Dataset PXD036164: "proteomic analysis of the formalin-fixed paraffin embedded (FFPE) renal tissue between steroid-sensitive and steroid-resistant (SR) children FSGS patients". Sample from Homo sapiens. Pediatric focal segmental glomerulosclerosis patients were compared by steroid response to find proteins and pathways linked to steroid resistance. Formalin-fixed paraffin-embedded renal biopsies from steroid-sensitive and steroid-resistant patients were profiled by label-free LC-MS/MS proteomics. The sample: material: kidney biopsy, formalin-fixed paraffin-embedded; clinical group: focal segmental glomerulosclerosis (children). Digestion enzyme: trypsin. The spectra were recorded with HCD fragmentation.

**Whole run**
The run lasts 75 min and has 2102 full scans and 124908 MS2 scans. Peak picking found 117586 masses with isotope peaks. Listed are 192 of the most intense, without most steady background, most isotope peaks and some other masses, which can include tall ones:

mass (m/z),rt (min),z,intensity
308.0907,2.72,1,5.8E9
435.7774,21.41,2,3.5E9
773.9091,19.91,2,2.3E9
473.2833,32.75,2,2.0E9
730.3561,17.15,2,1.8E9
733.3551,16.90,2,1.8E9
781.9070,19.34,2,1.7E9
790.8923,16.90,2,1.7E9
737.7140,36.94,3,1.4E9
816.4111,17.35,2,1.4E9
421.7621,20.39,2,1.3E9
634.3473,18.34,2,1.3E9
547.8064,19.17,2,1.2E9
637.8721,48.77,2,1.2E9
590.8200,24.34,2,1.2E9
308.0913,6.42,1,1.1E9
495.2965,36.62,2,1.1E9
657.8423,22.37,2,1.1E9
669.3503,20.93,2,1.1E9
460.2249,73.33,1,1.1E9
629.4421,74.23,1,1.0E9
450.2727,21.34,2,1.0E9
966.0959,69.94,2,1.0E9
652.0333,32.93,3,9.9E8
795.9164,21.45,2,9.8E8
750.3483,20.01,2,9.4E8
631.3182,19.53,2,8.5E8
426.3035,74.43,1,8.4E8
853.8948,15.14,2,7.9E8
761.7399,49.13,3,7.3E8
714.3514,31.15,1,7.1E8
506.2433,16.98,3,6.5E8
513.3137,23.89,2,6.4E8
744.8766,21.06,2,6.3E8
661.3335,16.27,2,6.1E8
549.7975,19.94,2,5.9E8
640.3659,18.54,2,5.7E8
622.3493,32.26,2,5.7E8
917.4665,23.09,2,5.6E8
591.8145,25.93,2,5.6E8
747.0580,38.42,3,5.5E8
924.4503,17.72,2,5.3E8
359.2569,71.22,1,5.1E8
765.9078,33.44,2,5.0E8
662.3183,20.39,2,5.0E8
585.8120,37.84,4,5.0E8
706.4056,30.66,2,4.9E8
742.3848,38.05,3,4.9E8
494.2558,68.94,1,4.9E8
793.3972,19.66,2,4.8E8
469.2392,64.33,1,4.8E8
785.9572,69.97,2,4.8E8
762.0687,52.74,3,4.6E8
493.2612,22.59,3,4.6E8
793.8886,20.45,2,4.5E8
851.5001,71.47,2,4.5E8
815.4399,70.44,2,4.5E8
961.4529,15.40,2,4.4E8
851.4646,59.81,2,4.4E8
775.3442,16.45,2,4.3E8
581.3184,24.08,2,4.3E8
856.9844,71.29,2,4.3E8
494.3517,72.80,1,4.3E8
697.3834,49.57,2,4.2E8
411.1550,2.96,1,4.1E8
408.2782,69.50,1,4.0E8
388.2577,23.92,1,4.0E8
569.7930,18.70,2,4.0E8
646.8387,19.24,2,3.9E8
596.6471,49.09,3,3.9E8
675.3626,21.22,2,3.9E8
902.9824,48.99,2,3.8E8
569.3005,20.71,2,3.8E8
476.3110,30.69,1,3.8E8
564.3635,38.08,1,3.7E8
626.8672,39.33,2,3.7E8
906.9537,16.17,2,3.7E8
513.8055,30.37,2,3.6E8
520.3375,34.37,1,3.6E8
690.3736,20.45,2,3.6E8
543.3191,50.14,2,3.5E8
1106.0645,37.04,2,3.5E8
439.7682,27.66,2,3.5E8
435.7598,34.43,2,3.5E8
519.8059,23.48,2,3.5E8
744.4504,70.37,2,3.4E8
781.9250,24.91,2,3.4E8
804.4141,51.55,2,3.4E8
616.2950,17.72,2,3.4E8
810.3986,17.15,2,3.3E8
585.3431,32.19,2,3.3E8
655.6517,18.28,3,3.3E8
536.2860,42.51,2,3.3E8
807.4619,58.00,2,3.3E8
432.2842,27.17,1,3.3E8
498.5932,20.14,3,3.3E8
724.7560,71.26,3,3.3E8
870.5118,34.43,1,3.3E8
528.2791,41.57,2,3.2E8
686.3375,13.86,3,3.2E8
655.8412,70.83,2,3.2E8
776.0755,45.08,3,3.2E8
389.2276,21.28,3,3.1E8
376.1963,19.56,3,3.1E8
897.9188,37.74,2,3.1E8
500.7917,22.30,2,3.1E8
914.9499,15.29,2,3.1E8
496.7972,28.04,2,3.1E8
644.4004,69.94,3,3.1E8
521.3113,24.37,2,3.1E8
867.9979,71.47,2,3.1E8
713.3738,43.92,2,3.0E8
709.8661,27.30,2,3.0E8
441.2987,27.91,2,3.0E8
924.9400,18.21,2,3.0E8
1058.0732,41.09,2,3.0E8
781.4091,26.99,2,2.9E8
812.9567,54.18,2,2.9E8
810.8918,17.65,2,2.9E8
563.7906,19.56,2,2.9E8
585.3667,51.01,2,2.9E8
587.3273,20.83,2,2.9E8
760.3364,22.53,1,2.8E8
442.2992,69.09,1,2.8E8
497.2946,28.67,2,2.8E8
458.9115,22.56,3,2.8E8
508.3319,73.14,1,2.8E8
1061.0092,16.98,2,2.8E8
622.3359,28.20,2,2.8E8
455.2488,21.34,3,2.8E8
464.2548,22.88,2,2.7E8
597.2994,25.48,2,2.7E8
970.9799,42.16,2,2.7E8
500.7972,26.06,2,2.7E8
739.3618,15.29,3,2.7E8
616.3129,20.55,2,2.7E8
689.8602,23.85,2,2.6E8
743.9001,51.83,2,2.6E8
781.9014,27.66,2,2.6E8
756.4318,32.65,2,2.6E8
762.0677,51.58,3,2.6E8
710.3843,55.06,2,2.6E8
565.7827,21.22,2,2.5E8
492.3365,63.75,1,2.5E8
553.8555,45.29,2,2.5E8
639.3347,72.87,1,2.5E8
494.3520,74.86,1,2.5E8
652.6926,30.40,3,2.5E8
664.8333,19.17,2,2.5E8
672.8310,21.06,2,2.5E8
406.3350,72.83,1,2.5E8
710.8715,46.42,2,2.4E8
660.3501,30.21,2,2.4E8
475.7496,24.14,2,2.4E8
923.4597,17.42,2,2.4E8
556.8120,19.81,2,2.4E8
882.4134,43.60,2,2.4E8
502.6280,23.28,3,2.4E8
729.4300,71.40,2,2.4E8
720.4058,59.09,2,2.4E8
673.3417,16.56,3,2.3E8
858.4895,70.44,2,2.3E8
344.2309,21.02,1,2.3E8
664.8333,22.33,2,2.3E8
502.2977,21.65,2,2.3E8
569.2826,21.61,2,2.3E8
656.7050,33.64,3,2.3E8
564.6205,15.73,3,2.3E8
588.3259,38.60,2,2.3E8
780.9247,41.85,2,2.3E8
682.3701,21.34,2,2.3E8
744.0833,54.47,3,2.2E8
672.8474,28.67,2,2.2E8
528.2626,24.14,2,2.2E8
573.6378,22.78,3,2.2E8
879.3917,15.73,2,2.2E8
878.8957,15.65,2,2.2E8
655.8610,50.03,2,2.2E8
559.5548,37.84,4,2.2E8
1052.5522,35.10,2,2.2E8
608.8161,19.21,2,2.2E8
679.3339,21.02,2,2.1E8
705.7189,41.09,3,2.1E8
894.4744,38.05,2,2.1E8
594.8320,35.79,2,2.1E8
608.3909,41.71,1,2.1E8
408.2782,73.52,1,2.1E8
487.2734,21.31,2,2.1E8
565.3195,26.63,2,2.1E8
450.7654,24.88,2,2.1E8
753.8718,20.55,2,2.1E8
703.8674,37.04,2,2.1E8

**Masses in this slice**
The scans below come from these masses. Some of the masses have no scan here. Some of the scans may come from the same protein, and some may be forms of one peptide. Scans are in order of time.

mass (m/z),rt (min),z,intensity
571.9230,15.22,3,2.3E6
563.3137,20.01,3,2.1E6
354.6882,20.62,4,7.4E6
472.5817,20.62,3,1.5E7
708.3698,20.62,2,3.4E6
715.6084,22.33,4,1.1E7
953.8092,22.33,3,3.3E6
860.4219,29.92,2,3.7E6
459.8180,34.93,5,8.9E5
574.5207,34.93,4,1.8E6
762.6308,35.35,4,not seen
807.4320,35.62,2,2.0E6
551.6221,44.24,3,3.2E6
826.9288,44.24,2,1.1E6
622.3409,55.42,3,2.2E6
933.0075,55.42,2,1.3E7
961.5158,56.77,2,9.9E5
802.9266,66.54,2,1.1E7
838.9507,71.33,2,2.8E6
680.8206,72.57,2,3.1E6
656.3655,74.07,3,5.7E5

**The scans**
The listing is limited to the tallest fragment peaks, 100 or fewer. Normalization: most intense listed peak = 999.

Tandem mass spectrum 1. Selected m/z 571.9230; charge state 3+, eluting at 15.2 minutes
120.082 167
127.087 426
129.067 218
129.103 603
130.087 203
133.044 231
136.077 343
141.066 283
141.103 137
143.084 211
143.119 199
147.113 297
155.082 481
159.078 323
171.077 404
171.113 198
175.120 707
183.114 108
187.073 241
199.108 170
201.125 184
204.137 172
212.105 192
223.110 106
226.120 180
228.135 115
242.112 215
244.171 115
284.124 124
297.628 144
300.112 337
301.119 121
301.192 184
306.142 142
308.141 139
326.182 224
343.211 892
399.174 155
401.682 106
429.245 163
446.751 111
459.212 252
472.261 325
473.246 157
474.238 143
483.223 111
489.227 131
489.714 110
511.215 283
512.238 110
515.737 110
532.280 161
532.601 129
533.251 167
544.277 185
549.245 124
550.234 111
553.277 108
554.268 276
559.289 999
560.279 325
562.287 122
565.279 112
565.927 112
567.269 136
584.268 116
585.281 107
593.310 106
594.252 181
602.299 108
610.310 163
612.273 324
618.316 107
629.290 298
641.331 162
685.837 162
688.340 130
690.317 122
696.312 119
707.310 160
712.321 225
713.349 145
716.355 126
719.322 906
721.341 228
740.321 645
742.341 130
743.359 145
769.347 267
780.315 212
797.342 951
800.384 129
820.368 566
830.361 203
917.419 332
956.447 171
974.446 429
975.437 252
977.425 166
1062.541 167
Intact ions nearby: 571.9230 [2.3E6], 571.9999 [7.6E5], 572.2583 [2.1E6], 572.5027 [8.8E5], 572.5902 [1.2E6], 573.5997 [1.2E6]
ID: C(+39.99)RPNTQGPTC(+57.02)SEPAR, 75% or other, 25%
Protein: Laminin subunit alpha-5 (LAMA5, O15230), if the peptide is right
Assigned peaks: 133.044 (imm C(cam)), 175.120 (y1+), 297.628 (b5-H2O++), 300.112 (b2+), 326.182 (y3-NH3+), 343.211 (y3+), 399.174 (b7++), 401.682 (y7-H2O++), 459.212 (y8++), 472.261 (y4+), 489.227 (b9-H2O++), 489.714 (b9-NH3++), 511.215 (b4+), 559.289 (y5+), 565.927 (p-H2O+++), 594.252 (b5-H2O+), 712.321 (a6+), 719.322 (y6+), 740.321 (b6+), 769.347 (a7+), 780.315 (b7-NH3+), 797.342 (b7+), 820.368 (y7+), 917.419 (y8+), 956.447 (y9-H2O+), 974.446 (y9+), 977.425 (b9-H2O+)

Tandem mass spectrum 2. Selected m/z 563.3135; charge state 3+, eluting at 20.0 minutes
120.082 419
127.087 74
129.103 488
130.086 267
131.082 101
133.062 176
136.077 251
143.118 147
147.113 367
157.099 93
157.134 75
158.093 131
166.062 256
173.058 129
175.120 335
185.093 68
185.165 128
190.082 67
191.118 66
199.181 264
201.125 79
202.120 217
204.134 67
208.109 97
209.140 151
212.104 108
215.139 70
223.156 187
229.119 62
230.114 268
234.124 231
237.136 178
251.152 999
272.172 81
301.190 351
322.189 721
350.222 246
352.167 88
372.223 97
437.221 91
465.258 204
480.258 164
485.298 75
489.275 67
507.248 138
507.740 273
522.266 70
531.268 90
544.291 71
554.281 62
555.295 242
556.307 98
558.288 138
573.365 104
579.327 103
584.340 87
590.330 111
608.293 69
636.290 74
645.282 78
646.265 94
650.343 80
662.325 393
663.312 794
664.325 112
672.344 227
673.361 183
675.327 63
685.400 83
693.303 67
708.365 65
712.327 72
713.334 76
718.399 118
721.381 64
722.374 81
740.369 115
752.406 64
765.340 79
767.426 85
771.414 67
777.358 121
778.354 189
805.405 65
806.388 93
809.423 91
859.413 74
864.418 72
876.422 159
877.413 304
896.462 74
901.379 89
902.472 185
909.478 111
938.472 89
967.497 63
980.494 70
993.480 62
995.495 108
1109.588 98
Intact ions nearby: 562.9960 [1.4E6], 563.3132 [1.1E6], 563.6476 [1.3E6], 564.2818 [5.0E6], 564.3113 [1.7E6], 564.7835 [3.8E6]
ID: (+57.02)-TALHVAAAEGHVEVVK, 60% or other, 40%
Protein: Glutaminase kidney isoform, mitochondrial (GLS, O94925), if the peptide is right
Assigned peaks: 129.103 (y1-H2O+), 130.086 (y1-NH3+), 131.082 (a1+), 147.113 (y1+), 202.120 (a2+), 212.104 (b2-H2O+), 230.114 (b2+), 480.258 (b4+), 555.295 (y11++), 558.288 (b11++), 573.365 (y5+), 579.327 (b5+), 672.344 (b13++), 673.361 (y13++), 721.381 (y14-NH3++), 767.426 (y7+), 771.414 (b15++), 1109.588 (y11+)

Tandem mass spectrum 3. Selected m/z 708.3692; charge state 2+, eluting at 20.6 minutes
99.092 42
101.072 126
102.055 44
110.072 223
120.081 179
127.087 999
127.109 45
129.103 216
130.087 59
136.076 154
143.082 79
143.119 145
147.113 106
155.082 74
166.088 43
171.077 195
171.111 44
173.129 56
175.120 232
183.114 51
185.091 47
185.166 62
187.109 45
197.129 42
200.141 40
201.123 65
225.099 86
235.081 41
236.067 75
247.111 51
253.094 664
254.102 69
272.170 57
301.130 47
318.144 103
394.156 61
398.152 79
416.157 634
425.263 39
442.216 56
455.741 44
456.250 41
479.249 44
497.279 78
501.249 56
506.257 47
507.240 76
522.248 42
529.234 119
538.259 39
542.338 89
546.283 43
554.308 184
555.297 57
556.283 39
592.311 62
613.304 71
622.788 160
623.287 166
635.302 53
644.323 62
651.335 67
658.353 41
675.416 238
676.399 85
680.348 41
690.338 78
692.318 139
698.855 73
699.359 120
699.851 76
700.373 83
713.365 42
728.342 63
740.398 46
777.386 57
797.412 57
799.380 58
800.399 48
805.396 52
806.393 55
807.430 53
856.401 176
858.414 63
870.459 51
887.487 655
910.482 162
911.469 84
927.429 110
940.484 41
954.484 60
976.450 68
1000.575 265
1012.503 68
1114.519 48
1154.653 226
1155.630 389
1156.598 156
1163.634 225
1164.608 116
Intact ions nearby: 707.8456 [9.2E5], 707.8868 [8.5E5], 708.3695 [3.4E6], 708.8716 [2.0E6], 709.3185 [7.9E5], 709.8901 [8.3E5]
ID: DHYLPDLHHLR, 99%
Protein: Laminin subunit alpha-5 (LAMA5, O15230)
Assigned peaks: 110.072 (imm H), 136.076 (imm Y), 175.120 (y1+), 225.099 (a2+), 235.081 (b2-H2O+), 253.094 (b2+), 416.157 (b3+), 425.263 (y3+), 699.359 (p-H2O++), 699.851 (p-NH3++), 870.459 (y7-NH3+), 887.487 (y7+), 1000.575 (y8+), 1163.634 (y9+)

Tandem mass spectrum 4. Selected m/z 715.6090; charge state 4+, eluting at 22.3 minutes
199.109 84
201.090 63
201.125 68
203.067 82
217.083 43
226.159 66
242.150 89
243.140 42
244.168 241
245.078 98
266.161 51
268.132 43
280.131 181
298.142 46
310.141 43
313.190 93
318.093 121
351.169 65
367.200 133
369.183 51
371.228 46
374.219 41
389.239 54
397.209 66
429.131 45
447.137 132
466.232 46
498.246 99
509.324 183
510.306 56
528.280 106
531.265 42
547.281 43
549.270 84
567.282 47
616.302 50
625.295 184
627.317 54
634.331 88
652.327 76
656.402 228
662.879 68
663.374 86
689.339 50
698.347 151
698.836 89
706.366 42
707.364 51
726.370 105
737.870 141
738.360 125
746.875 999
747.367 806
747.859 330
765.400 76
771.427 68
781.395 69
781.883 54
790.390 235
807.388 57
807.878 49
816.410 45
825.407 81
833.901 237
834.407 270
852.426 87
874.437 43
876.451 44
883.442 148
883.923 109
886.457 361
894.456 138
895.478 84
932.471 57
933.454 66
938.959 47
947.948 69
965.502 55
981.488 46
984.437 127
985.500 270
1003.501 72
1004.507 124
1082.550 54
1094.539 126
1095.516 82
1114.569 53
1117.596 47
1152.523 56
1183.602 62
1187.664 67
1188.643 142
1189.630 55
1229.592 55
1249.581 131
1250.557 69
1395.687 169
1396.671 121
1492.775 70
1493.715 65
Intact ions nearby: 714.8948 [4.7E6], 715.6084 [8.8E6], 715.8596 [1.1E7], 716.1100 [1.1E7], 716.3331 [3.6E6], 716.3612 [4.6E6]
ID: EAPAPTPTSLEVSSPPDTTEEVDHKPK, 99%
Protein: Na(+)/H(+) exchange regulatory cofactor NHE-RF3 (PDZK1, Q5T2W1)
Assigned peaks: 199.109 (PT internal), 201.090 (b2+), 201.125 (SL internal), 217.083 (DT internal), 244.168 (y2+), 266.161 (HK internal), 280.131 (b3-H2O+), 298.142 (b3+), 310.141 (PPD internal), 351.169 (b4-H2O+), 367.200 (PAPT internal), 369.183 (b4+), 397.209 (PTPT internal), 466.232 (b5+), 498.246 (y13+++), 509.324 (y4+), 549.270 (b6-H2O+), 567.282 (b6+), 689.339 (y12-H2O++), 698.347 (y12++), 737.870 (y13-H2O++), 738.360 (y13-NH3++), 746.875 (y13++), 747.367 (b8-H2O+), 781.395 (y14-H2O++), 781.883 (y14-NH3++), 790.390 (y14++), 825.407 (y15-NH3++), 833.901 (y15++), 834.407 (b9-H2O+), 852.426 (b9+), 874.437 (y16-H2O++), 883.442 (y16++), 938.959 (y17-H2O++), 947.948 (y17++), 965.502 (b10+), 1004.507 (y18++), 1082.550 (y9+), 1094.539 (b11+), 1183.602 (y10+), 1395.687 (y12+)
Another precursor seems to contribute: SDDEVDDPAVELK, charge 2, m/z 716.33; its peaks: 203.067 (b2+), 318.093 (b3+), 447.137 (b4+), 656.402 (y6+), 771.427 (y7+), 886.457 (y8+), 1114.569 (y10+), 1229.592 (y11+)

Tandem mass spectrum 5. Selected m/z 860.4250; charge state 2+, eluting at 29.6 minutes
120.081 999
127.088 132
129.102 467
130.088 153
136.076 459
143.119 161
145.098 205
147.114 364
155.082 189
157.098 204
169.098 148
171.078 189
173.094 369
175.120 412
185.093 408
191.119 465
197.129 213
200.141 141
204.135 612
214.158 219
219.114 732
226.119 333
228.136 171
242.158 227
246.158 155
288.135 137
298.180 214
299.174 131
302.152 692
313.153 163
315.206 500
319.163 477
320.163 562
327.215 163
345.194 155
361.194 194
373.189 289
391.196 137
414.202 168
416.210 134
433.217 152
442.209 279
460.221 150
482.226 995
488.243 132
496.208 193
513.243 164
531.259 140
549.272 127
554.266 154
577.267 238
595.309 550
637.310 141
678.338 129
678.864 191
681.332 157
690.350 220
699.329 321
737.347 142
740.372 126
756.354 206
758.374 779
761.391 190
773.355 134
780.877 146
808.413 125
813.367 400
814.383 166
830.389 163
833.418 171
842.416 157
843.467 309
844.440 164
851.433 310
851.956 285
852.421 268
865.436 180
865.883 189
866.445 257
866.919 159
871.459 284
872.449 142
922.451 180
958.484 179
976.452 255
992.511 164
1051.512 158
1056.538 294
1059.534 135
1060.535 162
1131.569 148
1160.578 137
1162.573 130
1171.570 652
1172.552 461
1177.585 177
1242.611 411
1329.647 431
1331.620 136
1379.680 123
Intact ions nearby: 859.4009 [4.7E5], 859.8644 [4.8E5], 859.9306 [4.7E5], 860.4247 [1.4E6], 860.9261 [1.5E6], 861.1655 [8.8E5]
ID: FATASADGQIYIYDGK, 99%
Protein: WD repeat-containing protein 1 (WDR1, O75083)
Assigned peaks: 120.081 (imm F), 129.102 (y1-H2O+), 130.088 (y1-NH3+), 136.076 (imm Y), 145.098 (AT-CO internal), 147.114 (y1+), 155.082 (AT-H2O internal), 173.094 (AT internal), 191.119 (a2+), 204.135 (y2+), 219.114 (b2+), 299.174 (GQI internal), 302.152 (b3-H2O+), 319.163 (y3+), 320.163 (b3+), 373.189 (b4-H2O+), 391.196 (b4+), 414.202 (DGQI internal), 460.221 (b5-H2O+), 482.226 (y4+), 531.259 (b6-H2O+), 549.272 (b6+), 595.309 (y5+), 740.372 (y6-H2O+), 758.374 (y6+), 871.459 (y7+), 1056.538 (y9+), 1171.570 (y10+), 1242.611 (y11+), 1329.647 (y12+)

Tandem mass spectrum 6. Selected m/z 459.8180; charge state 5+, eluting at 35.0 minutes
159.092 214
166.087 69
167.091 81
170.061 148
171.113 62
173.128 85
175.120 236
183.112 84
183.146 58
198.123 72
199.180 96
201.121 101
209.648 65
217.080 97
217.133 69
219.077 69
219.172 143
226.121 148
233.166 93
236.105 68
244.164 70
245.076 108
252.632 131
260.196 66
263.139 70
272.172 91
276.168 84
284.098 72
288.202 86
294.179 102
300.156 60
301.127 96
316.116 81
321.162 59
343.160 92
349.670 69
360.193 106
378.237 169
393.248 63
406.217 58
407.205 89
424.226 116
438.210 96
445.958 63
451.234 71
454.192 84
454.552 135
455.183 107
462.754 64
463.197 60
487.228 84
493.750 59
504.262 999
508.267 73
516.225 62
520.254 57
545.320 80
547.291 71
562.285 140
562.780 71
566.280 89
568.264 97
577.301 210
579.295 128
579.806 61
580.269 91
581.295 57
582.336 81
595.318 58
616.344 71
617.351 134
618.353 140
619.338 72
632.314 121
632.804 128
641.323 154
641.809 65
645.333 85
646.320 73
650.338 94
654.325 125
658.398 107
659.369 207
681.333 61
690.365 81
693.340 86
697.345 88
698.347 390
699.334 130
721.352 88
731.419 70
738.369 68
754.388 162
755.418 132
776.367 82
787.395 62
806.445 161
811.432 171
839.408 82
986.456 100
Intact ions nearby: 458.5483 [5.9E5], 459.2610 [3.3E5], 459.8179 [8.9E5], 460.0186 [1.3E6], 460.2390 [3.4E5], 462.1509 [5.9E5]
ID: WNNTPMDEALHFGHHDVFK, 90%
Protein: Glutaminase kidney isoform, mitochondrial (GLS, O94925)
Assigned peaks: 159.092 (imm W), 276.168 (y2-H2O+), 284.098 (b2-NH3+), 294.179 (y2+), 301.127 (b2+), 393.248 (y3+), 493.750 (y8++), 508.267 (y4+), 516.225 (b4+), 562.285 (y9++), 645.333 (y5+), 654.325 (y11++), 776.367 (y13++), 839.408 (y7+)

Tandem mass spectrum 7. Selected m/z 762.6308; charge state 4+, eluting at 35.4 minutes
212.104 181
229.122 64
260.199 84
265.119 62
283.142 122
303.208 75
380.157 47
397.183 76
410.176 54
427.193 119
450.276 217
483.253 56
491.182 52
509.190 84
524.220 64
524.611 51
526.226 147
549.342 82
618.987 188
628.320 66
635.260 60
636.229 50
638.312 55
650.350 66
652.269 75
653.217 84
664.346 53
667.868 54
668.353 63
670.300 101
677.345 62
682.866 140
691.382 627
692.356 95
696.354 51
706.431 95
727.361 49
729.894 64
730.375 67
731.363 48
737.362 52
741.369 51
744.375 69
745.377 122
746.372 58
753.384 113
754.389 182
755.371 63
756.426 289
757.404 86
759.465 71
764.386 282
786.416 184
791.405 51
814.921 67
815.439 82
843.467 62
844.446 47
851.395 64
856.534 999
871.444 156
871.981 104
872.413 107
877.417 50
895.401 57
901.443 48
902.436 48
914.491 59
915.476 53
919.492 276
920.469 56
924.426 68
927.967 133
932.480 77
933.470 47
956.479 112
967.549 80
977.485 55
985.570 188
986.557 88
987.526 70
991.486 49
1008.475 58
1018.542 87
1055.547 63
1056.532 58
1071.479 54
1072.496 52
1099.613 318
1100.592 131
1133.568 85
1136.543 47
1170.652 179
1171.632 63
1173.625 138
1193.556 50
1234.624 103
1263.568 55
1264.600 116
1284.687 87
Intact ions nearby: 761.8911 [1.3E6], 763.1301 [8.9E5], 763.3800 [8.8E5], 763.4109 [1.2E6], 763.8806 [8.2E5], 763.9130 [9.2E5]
ID: not identified

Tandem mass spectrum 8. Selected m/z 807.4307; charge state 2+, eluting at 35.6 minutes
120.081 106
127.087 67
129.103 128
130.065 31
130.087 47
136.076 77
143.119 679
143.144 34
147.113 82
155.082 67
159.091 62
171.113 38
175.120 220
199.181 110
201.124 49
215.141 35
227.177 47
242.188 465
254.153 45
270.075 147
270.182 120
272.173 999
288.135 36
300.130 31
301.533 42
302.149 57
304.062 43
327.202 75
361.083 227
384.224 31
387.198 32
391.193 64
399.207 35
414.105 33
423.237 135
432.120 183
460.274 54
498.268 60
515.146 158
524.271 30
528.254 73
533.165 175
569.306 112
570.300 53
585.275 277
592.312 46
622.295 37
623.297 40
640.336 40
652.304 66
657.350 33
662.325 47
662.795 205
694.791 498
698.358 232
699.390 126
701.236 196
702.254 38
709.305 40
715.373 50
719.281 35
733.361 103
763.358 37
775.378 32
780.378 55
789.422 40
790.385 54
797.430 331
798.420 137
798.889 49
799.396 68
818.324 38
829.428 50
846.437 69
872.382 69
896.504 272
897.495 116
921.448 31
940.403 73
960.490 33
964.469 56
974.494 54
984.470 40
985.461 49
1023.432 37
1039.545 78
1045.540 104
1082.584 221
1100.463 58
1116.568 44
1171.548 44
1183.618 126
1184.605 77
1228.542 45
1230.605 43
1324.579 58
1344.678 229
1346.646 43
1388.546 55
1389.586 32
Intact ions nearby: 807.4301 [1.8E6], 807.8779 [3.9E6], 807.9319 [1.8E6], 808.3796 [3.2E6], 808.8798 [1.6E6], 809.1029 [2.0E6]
ID: (+57.02)-IVGGNAAQLAQFDPR, 90%
Protein: Glycerol-3-phosphate dehydrogenase [NAD(+)], cytoplasmic (GPD1, P21695)
Assigned peaks: 120.081 (imm F), 143.119 (a1+), 171.113 (b1+), 175.120 (y1+), 242.188 (a2+), 270.182 (b2+), 272.173 (y2+), 300.130 (GGNA internal), 327.202 (b3+), 384.224 (b4+), 387.198 (y3+), 498.268 (b5+), 569.306 (b6+), 640.336 (b7+), 662.325 (y5+), 733.361 (y6+), 798.420 (p-H2O++), 829.428 (y7-NH3+), 846.437 (y7+), 974.494 (y8+), 1045.540 (y9+), 1116.568 (y10+), 1230.605 (y11+), 1344.678 (y13+)

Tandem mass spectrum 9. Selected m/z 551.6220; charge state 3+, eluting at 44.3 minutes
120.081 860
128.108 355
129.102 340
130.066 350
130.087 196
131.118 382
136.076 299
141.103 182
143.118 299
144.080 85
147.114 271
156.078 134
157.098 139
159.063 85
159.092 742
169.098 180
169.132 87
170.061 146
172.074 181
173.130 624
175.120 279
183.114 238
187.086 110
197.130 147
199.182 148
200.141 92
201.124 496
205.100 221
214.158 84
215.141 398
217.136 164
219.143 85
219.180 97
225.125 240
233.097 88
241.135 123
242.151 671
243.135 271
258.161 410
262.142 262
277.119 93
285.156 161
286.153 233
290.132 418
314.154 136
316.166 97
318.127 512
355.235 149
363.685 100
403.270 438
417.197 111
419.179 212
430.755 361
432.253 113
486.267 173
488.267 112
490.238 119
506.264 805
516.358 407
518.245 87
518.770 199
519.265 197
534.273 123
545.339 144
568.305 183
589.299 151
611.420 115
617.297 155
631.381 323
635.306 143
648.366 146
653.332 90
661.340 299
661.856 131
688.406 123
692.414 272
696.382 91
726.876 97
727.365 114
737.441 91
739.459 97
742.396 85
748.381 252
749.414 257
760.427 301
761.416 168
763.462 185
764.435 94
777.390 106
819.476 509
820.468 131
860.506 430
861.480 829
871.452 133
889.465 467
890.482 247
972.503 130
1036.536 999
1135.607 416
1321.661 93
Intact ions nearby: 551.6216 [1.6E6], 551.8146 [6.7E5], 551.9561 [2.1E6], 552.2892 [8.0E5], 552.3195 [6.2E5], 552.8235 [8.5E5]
ID: VTMWVFEEDIGGK(+14.02)K, 85% or other, 15%
Protein: Glycerol-3-phosphate dehydrogenase [NAD(+)], cytoplasmic (GPD1, P21695)
Assigned peaks: 120.081 (imm F), 129.102 (y1-H2O+), 130.087 (y1-NH3+), 147.114 (y1+), 159.092 (imm W), 173.130 (a2+), 183.114 (b2-H2O+), 201.124 (b2+), 314.154 (b3-H2O+), 403.270 (y4+), 417.197 (MWV internal), 419.179 (TMW internal), 516.358 (y5+), 518.245 (b4+), 518.770 (y9++), 568.305 (y10++), 631.381 (y6+), 661.340 (y11++), 726.876 (y12++), 760.427 (y7+), 777.390 (y13++), 871.452 (y8-H2O+), 889.465 (y8+), 1036.536 (y9+), 1135.607 (y10+)

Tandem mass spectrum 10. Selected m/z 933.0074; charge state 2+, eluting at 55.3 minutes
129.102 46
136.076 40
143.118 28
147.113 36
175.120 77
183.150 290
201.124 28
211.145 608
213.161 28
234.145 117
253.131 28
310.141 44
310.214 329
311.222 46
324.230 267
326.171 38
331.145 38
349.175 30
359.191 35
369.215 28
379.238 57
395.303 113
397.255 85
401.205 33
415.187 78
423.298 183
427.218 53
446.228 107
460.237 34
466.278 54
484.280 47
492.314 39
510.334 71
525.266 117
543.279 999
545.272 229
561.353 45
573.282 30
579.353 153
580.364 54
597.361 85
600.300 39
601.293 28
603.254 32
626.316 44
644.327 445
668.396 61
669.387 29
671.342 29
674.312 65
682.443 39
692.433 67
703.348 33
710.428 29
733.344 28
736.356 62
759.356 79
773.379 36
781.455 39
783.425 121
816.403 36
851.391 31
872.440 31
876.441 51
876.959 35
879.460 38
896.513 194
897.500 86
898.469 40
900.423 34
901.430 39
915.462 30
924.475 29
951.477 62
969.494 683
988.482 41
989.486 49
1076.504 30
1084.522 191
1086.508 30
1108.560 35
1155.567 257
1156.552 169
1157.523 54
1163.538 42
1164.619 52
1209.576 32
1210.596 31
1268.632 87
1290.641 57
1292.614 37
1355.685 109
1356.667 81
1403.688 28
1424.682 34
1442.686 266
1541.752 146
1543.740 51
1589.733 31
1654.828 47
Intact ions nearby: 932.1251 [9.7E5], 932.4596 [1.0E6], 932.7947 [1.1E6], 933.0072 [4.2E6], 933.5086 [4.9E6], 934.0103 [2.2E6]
ID: IPIVSSLADPLDTPPDSK, 99%
Protein: Na(+)/H(+) exchange regulatory cofactor NHE-RF3 (PDZK1, Q5T2W1) (or a close relative)
Assigned peaks: 129.102 (y1-H2O+), 147.113 (y1+), 183.150 (a2+), 201.124 (SL internal), 211.145 (b2+), 213.161 (IV internal), 234.145 (y2+), 310.141 (PPD internal), 310.214 (PIV internal), 324.230 (b3+), 326.171 (DPL internal), 349.175 (y3+), 359.191 (SSLA internal), 395.303 (a4+), 423.298 (b4+), 427.218 (PLDT internal), 446.228 (y4+), 484.280 (PIVSS internal), 492.314 (b5-H2O+), 510.334 (b5+), 525.266 (y5-H2O+), 543.279 (y5+), 579.353 (b6-H2O+), 597.361 (b6+), 626.316 (y6-H2O+), 644.327 (y6+), 692.433 (b7-H2O+), 759.356 (y7+), 872.440 (y8+), 896.513 (b9+), 924.475 (p-NH3++), 951.477 (y9-H2O+), 969.494 (y9+), 1084.522 (y10+), 1155.567 (y11+), 1268.632 (y12+), 1355.685 (y13+), 1424.682 (y14-H2O+), 1442.686 (y14+), 1541.752 (y15+)

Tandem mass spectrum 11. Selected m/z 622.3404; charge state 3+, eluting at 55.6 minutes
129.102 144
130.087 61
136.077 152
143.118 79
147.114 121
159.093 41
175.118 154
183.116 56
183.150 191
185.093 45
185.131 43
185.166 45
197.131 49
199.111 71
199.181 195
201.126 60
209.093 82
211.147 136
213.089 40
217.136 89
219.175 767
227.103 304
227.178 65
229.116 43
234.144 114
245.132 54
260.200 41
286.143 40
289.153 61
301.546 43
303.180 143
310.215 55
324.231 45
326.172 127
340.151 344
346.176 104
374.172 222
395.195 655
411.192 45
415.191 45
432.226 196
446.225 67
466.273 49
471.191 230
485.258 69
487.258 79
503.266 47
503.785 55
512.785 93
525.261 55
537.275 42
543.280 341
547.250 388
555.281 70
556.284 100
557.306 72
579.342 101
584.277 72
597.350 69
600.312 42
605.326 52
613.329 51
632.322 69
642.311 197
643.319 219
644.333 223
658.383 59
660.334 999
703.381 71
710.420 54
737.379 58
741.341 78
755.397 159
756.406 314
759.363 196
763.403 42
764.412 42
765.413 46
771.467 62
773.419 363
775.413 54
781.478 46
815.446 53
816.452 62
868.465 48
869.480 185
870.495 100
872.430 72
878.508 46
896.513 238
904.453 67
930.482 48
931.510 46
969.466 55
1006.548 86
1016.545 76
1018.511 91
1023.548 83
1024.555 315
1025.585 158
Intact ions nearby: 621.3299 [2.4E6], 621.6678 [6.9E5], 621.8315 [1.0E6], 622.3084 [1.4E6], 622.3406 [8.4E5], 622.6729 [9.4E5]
The same neutral mass as scan 10, at another charge and at about the same time. The peaks in common include scan 10's b9+, y1+, y2+, y4+, y5+, y6+, y7+ and y8+.
ID: IPIVSSLADPLDTPPDSK, 99%
Protein: Na(+)/H(+) exchange regulatory cofactor NHE-RF3 (PDZK1, Q5T2W1) (or a close relative)
Assigned peaks: 129.102 (y1-H2O+), 130.087 (y1-NH3+), 147.114 (y1+), 183.150 (a2+), 211.147 (b2+), 234.144 (y2+), 324.231 (b3+), 446.225 (y4+), 525.261 (y5-H2O+), 543.280 (y5+), 579.342 (b6-H2O+), 597.350 (b6+), 644.333 (y6+), 741.341 (y7-H2O+), 759.363 (y7+), 781.478 (b8+), 872.430 (y8+), 878.508 (b9-H2O+), 896.513 (b9+)

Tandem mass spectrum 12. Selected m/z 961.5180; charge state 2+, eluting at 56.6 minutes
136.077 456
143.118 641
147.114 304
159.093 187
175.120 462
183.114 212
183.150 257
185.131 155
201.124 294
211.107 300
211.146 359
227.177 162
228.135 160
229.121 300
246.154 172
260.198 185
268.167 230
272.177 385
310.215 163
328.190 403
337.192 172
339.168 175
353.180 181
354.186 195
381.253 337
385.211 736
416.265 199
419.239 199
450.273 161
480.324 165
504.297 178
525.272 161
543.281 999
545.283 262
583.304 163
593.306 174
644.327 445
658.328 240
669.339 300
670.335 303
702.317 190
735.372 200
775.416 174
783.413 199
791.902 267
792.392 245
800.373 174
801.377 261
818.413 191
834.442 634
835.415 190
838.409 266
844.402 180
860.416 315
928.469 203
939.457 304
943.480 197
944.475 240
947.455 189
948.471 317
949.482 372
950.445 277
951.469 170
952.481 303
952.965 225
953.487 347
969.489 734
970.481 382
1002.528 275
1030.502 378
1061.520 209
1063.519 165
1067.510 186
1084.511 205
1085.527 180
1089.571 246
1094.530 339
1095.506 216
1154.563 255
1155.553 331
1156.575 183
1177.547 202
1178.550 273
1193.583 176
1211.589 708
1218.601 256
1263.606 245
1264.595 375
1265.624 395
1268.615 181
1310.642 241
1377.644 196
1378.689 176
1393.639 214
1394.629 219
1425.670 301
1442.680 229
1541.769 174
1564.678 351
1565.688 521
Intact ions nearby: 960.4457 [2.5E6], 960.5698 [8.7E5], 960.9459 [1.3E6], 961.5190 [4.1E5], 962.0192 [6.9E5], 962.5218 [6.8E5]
Compared with scan 10, the neutral mass is about 57.02 Da heavier. Recurring here: scan 10's y5+, y6+, y9+, y10+, y11+, y12+, y14+ and y15+. Moved by the same mass: that scan's b2+ to 268.167, b3+ to 381.253, b4+ to 480.324.
ID: (+57.02)-IPIVSSLADPLDTPPDSK, 70% or other, 30%
Protein: Na(+)/H(+) exchange regulatory cofactor NHE-RF3 (PDZK1, Q5T2W1) (or a close relative), if the peptide is right
Assigned peaks: 143.118 (a1+), 147.114 (y1+), 268.167 (b2+), 310.215 (PIV internal), 381.253 (b3+), 480.324 (b4+), 525.272 (y5-H2O+), 543.281 (y5+), 644.327 (y6+), 669.339 (y13-H2O++), 951.469 (y9-H2O+), 952.481 (y9-NH3+), 953.487 (y9-NH3+ iso1), 969.489 (y9+), 1084.511 (y10+), 1155.553 (y11+), 1268.615 (y12+), 1425.670 (y14-NH3+), 1442.680 (y14+), 1541.769 (y15+)

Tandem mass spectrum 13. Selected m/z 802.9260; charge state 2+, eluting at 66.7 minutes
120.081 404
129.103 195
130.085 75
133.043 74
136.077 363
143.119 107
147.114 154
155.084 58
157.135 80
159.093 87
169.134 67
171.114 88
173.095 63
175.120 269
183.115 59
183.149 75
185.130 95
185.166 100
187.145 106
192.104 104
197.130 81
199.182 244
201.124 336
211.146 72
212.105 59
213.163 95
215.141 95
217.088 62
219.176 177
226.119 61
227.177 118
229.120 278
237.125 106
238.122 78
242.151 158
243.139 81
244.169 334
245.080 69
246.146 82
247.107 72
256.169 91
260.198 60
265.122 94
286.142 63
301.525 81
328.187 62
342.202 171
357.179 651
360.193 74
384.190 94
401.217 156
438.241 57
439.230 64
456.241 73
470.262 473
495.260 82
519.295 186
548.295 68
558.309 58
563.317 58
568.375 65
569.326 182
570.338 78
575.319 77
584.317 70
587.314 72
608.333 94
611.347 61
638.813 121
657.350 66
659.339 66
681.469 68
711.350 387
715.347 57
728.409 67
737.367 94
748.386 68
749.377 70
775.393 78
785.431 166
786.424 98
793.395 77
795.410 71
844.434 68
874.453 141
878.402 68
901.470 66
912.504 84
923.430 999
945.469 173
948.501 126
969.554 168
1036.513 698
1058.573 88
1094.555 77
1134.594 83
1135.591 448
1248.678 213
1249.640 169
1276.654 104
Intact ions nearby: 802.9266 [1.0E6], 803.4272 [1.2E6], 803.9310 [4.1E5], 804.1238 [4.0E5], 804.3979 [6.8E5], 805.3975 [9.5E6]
ID: DLQLVLPDYFPER, 99%
Protein: BTB/POZ domain-containing protein KCTD12 (KCTD12, Q96CX2)
Assigned peaks: 120.081 (imm F), 136.077 (imm Y), 175.120 (y1+), 183.149 (LP-CO internal), 185.166 (LV-CO internal), 201.124 (a2+), 211.146 (LP internal), 213.163 (LV internal), 229.120 (b2+), 242.151 (LQ internal), 357.179 (b3+), 384.190 (y3-NH3+), 401.217 (y3+), 470.262 (b4+), 569.326 (b5+), 711.350 (y5+), 923.430 (y7+), 1036.513 (y8+), 1135.591 (y9+), 1248.678 (y10+)

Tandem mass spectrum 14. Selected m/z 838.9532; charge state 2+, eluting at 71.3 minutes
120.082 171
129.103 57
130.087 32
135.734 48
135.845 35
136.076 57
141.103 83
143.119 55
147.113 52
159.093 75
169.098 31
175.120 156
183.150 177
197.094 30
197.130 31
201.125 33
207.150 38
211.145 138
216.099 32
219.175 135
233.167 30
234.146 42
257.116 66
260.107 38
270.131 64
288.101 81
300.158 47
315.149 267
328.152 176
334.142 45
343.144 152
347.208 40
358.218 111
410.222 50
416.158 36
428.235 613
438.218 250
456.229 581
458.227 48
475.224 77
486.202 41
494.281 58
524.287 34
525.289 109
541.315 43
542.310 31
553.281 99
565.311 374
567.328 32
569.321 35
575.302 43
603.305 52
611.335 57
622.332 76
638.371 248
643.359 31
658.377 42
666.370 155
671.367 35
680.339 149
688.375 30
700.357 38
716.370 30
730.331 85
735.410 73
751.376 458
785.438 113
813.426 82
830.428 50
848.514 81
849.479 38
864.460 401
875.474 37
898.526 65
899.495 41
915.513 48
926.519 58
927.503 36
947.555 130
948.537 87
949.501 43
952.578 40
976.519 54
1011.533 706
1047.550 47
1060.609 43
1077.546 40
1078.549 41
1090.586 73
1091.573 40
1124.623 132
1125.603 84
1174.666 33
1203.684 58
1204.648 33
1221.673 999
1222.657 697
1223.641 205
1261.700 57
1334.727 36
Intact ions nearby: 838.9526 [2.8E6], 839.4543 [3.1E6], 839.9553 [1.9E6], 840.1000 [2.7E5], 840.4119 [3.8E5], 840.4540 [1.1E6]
ID: no confident match

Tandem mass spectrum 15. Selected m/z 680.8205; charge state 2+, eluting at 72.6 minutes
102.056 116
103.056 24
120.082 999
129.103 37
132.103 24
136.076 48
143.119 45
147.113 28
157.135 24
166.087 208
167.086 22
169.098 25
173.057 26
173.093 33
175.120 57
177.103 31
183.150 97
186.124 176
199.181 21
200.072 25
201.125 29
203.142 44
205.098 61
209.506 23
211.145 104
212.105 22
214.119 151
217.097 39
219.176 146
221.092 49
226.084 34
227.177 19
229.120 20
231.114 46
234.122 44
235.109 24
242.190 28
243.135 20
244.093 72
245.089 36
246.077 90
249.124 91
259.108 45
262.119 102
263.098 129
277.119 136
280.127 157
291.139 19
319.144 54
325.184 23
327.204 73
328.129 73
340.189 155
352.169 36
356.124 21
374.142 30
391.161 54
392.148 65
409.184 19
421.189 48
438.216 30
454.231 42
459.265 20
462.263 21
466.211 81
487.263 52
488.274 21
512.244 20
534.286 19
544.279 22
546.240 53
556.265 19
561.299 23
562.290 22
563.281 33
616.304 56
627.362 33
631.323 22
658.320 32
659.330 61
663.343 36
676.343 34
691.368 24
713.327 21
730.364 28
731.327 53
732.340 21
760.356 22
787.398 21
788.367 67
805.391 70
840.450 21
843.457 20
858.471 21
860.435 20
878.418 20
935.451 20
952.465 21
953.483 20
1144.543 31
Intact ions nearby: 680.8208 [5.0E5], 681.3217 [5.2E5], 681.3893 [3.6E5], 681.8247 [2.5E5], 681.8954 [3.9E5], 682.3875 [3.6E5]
ID: FGFNPLEFENF, 99%
Protein: Laminin subunit alpha-5 (LAMA5, O15230)
Assigned peaks: 102.056 (imm E), 120.082 (imm F), 166.087 (y1+), 177.103 (a2+), 205.098 (b2+), 262.119 (y2-H2O+), 280.127 (y2+), 319.144 (GFN internal), 340.189 (PLE internal), 352.169 (b3+), 391.161 (y3-H2O+), 392.148 (y3-NH3+), 438.216 (a4+), 454.231 (NPLE internal), 466.211 (b4+), 546.240 (b5-NH3+), 616.304 (PLEFE internal), 659.330 (b6-NH3+), 676.343 (b6+), 788.367 (b7-NH3+), 805.391 (b7+), 935.451 (b8-NH3+), 952.465 (b8+)

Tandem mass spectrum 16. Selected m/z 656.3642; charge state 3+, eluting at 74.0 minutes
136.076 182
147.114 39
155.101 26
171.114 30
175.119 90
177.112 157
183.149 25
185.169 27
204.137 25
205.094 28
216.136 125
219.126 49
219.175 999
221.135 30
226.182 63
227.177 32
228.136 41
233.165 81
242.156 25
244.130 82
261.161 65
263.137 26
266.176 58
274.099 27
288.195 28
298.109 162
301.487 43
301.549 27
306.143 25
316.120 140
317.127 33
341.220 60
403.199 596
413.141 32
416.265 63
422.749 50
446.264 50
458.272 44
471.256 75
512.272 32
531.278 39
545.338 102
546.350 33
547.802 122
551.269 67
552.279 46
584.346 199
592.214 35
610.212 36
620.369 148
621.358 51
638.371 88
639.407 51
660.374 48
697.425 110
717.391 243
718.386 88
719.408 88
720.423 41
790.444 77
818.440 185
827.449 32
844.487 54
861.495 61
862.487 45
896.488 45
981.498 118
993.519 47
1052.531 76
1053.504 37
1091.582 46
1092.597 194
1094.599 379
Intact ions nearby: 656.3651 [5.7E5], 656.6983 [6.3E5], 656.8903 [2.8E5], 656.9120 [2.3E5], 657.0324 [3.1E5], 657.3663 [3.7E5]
ID: (+57.02)-SVINLLFAAYTGDVSALR, 70% or other, 30%
Protein: Glutaminase kidney isoform, mitochondrial (GLS, O94925), if the peptide is right
Assigned peaks: 136.076 (imm Y), 175.119 (y1+), 216.136 (a2+), 244.130 (b2+), 306.143 (AAY internal), 341.220 (INL internal), 446.264 (y4+), 471.256 (b4+), 545.338 (y5+), 584.346 (b5+), 660.374 (y6+), 697.425 (b6+), 717.391 (y7+), 818.440 (y8+), 844.487 (b7+), 862.487 (y16++), 981.498 (y9+), 1052.531 (y10+)

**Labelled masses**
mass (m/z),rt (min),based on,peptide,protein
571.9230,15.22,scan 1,C(+39.99)RPNTQGPTC(+57.02)SEPAR (uncertain),"LAMA5, if the peptide is right"
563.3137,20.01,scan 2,(+57.02)-TALHVAAAEGHVEVVK (uncertain),"GLS, if the peptide is right"
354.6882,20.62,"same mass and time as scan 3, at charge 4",DHYLPDLHHLR,LAMA5
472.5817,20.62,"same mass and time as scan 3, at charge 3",DHYLPDLHHLR,LAMA5
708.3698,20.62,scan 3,DHYLPDLHHLR,LAMA5
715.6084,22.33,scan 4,EAPAPTPTSLEVSSPPDTTEEVDHKPK,PDZK1
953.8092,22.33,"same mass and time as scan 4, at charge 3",EAPAPTPTSLEVSSPPDTTEEVDHKPK,PDZK1
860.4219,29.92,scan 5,FATASADGQIYIYDGK,WDR1
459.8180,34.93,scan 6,WNNTPMDEALHFGHHDVFK,GLS
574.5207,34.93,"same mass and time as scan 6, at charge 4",WNNTPMDEALHFGHHDVFK,GLS
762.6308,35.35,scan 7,unknown,-
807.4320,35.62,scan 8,(+57.02)-IVGGNAAQLAQFDPR,GPD1
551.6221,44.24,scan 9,VTMWVFEEDIGGK(+14.02)K,GPD1
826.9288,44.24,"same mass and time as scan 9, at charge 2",VTMWVFEEDIGGK(+14.02)K,GPD1
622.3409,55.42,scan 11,IPIVSSLADPLDTPPDSK,PDZK1 (or a close relative)
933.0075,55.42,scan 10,IPIVSSLADPLDTPPDSK,PDZK1 (or a close relative)
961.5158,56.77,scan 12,(+57.02)-IPIVSSLADPLDTPPDSK (uncertain),"PDZK1 (or a close relative), if the peptide is right"
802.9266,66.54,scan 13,DLQLVLPDYFPER,KCTD12
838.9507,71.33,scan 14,unknown,-
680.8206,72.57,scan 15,FGFNPLEFENF,LAMA5
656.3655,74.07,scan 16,(+57.02)-SVINLLFAAYTGDVSALR (uncertain),"GLS, if the peptide is right"

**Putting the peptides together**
- Scans 3 and 15: 2 peptides of Laminin subunit alpha-5 (LAMA5, O15230). These scans cover residues 865-875 and 891-901 of its 3695 residues. Scan 1 may belong here too.
- Scans 4, 10 and 11: 2 peptides of Na(+)/H(+) exchange regulatory cofactor NHE-RF3 (PDZK1, Q5T2W1). These scans cover residues 351-377 and 468-485 of its 519 residues. 1 of the peptides could also come from a close relative. Scan 12 may belong here too.
- Scans 8 and 9: 2 peptides of Glycerol-3-phosphate dehydrogenase [NAD(+)], cytoplasmic (GPD1, P21695). These scans cover residues 21-49 of its 349 residues.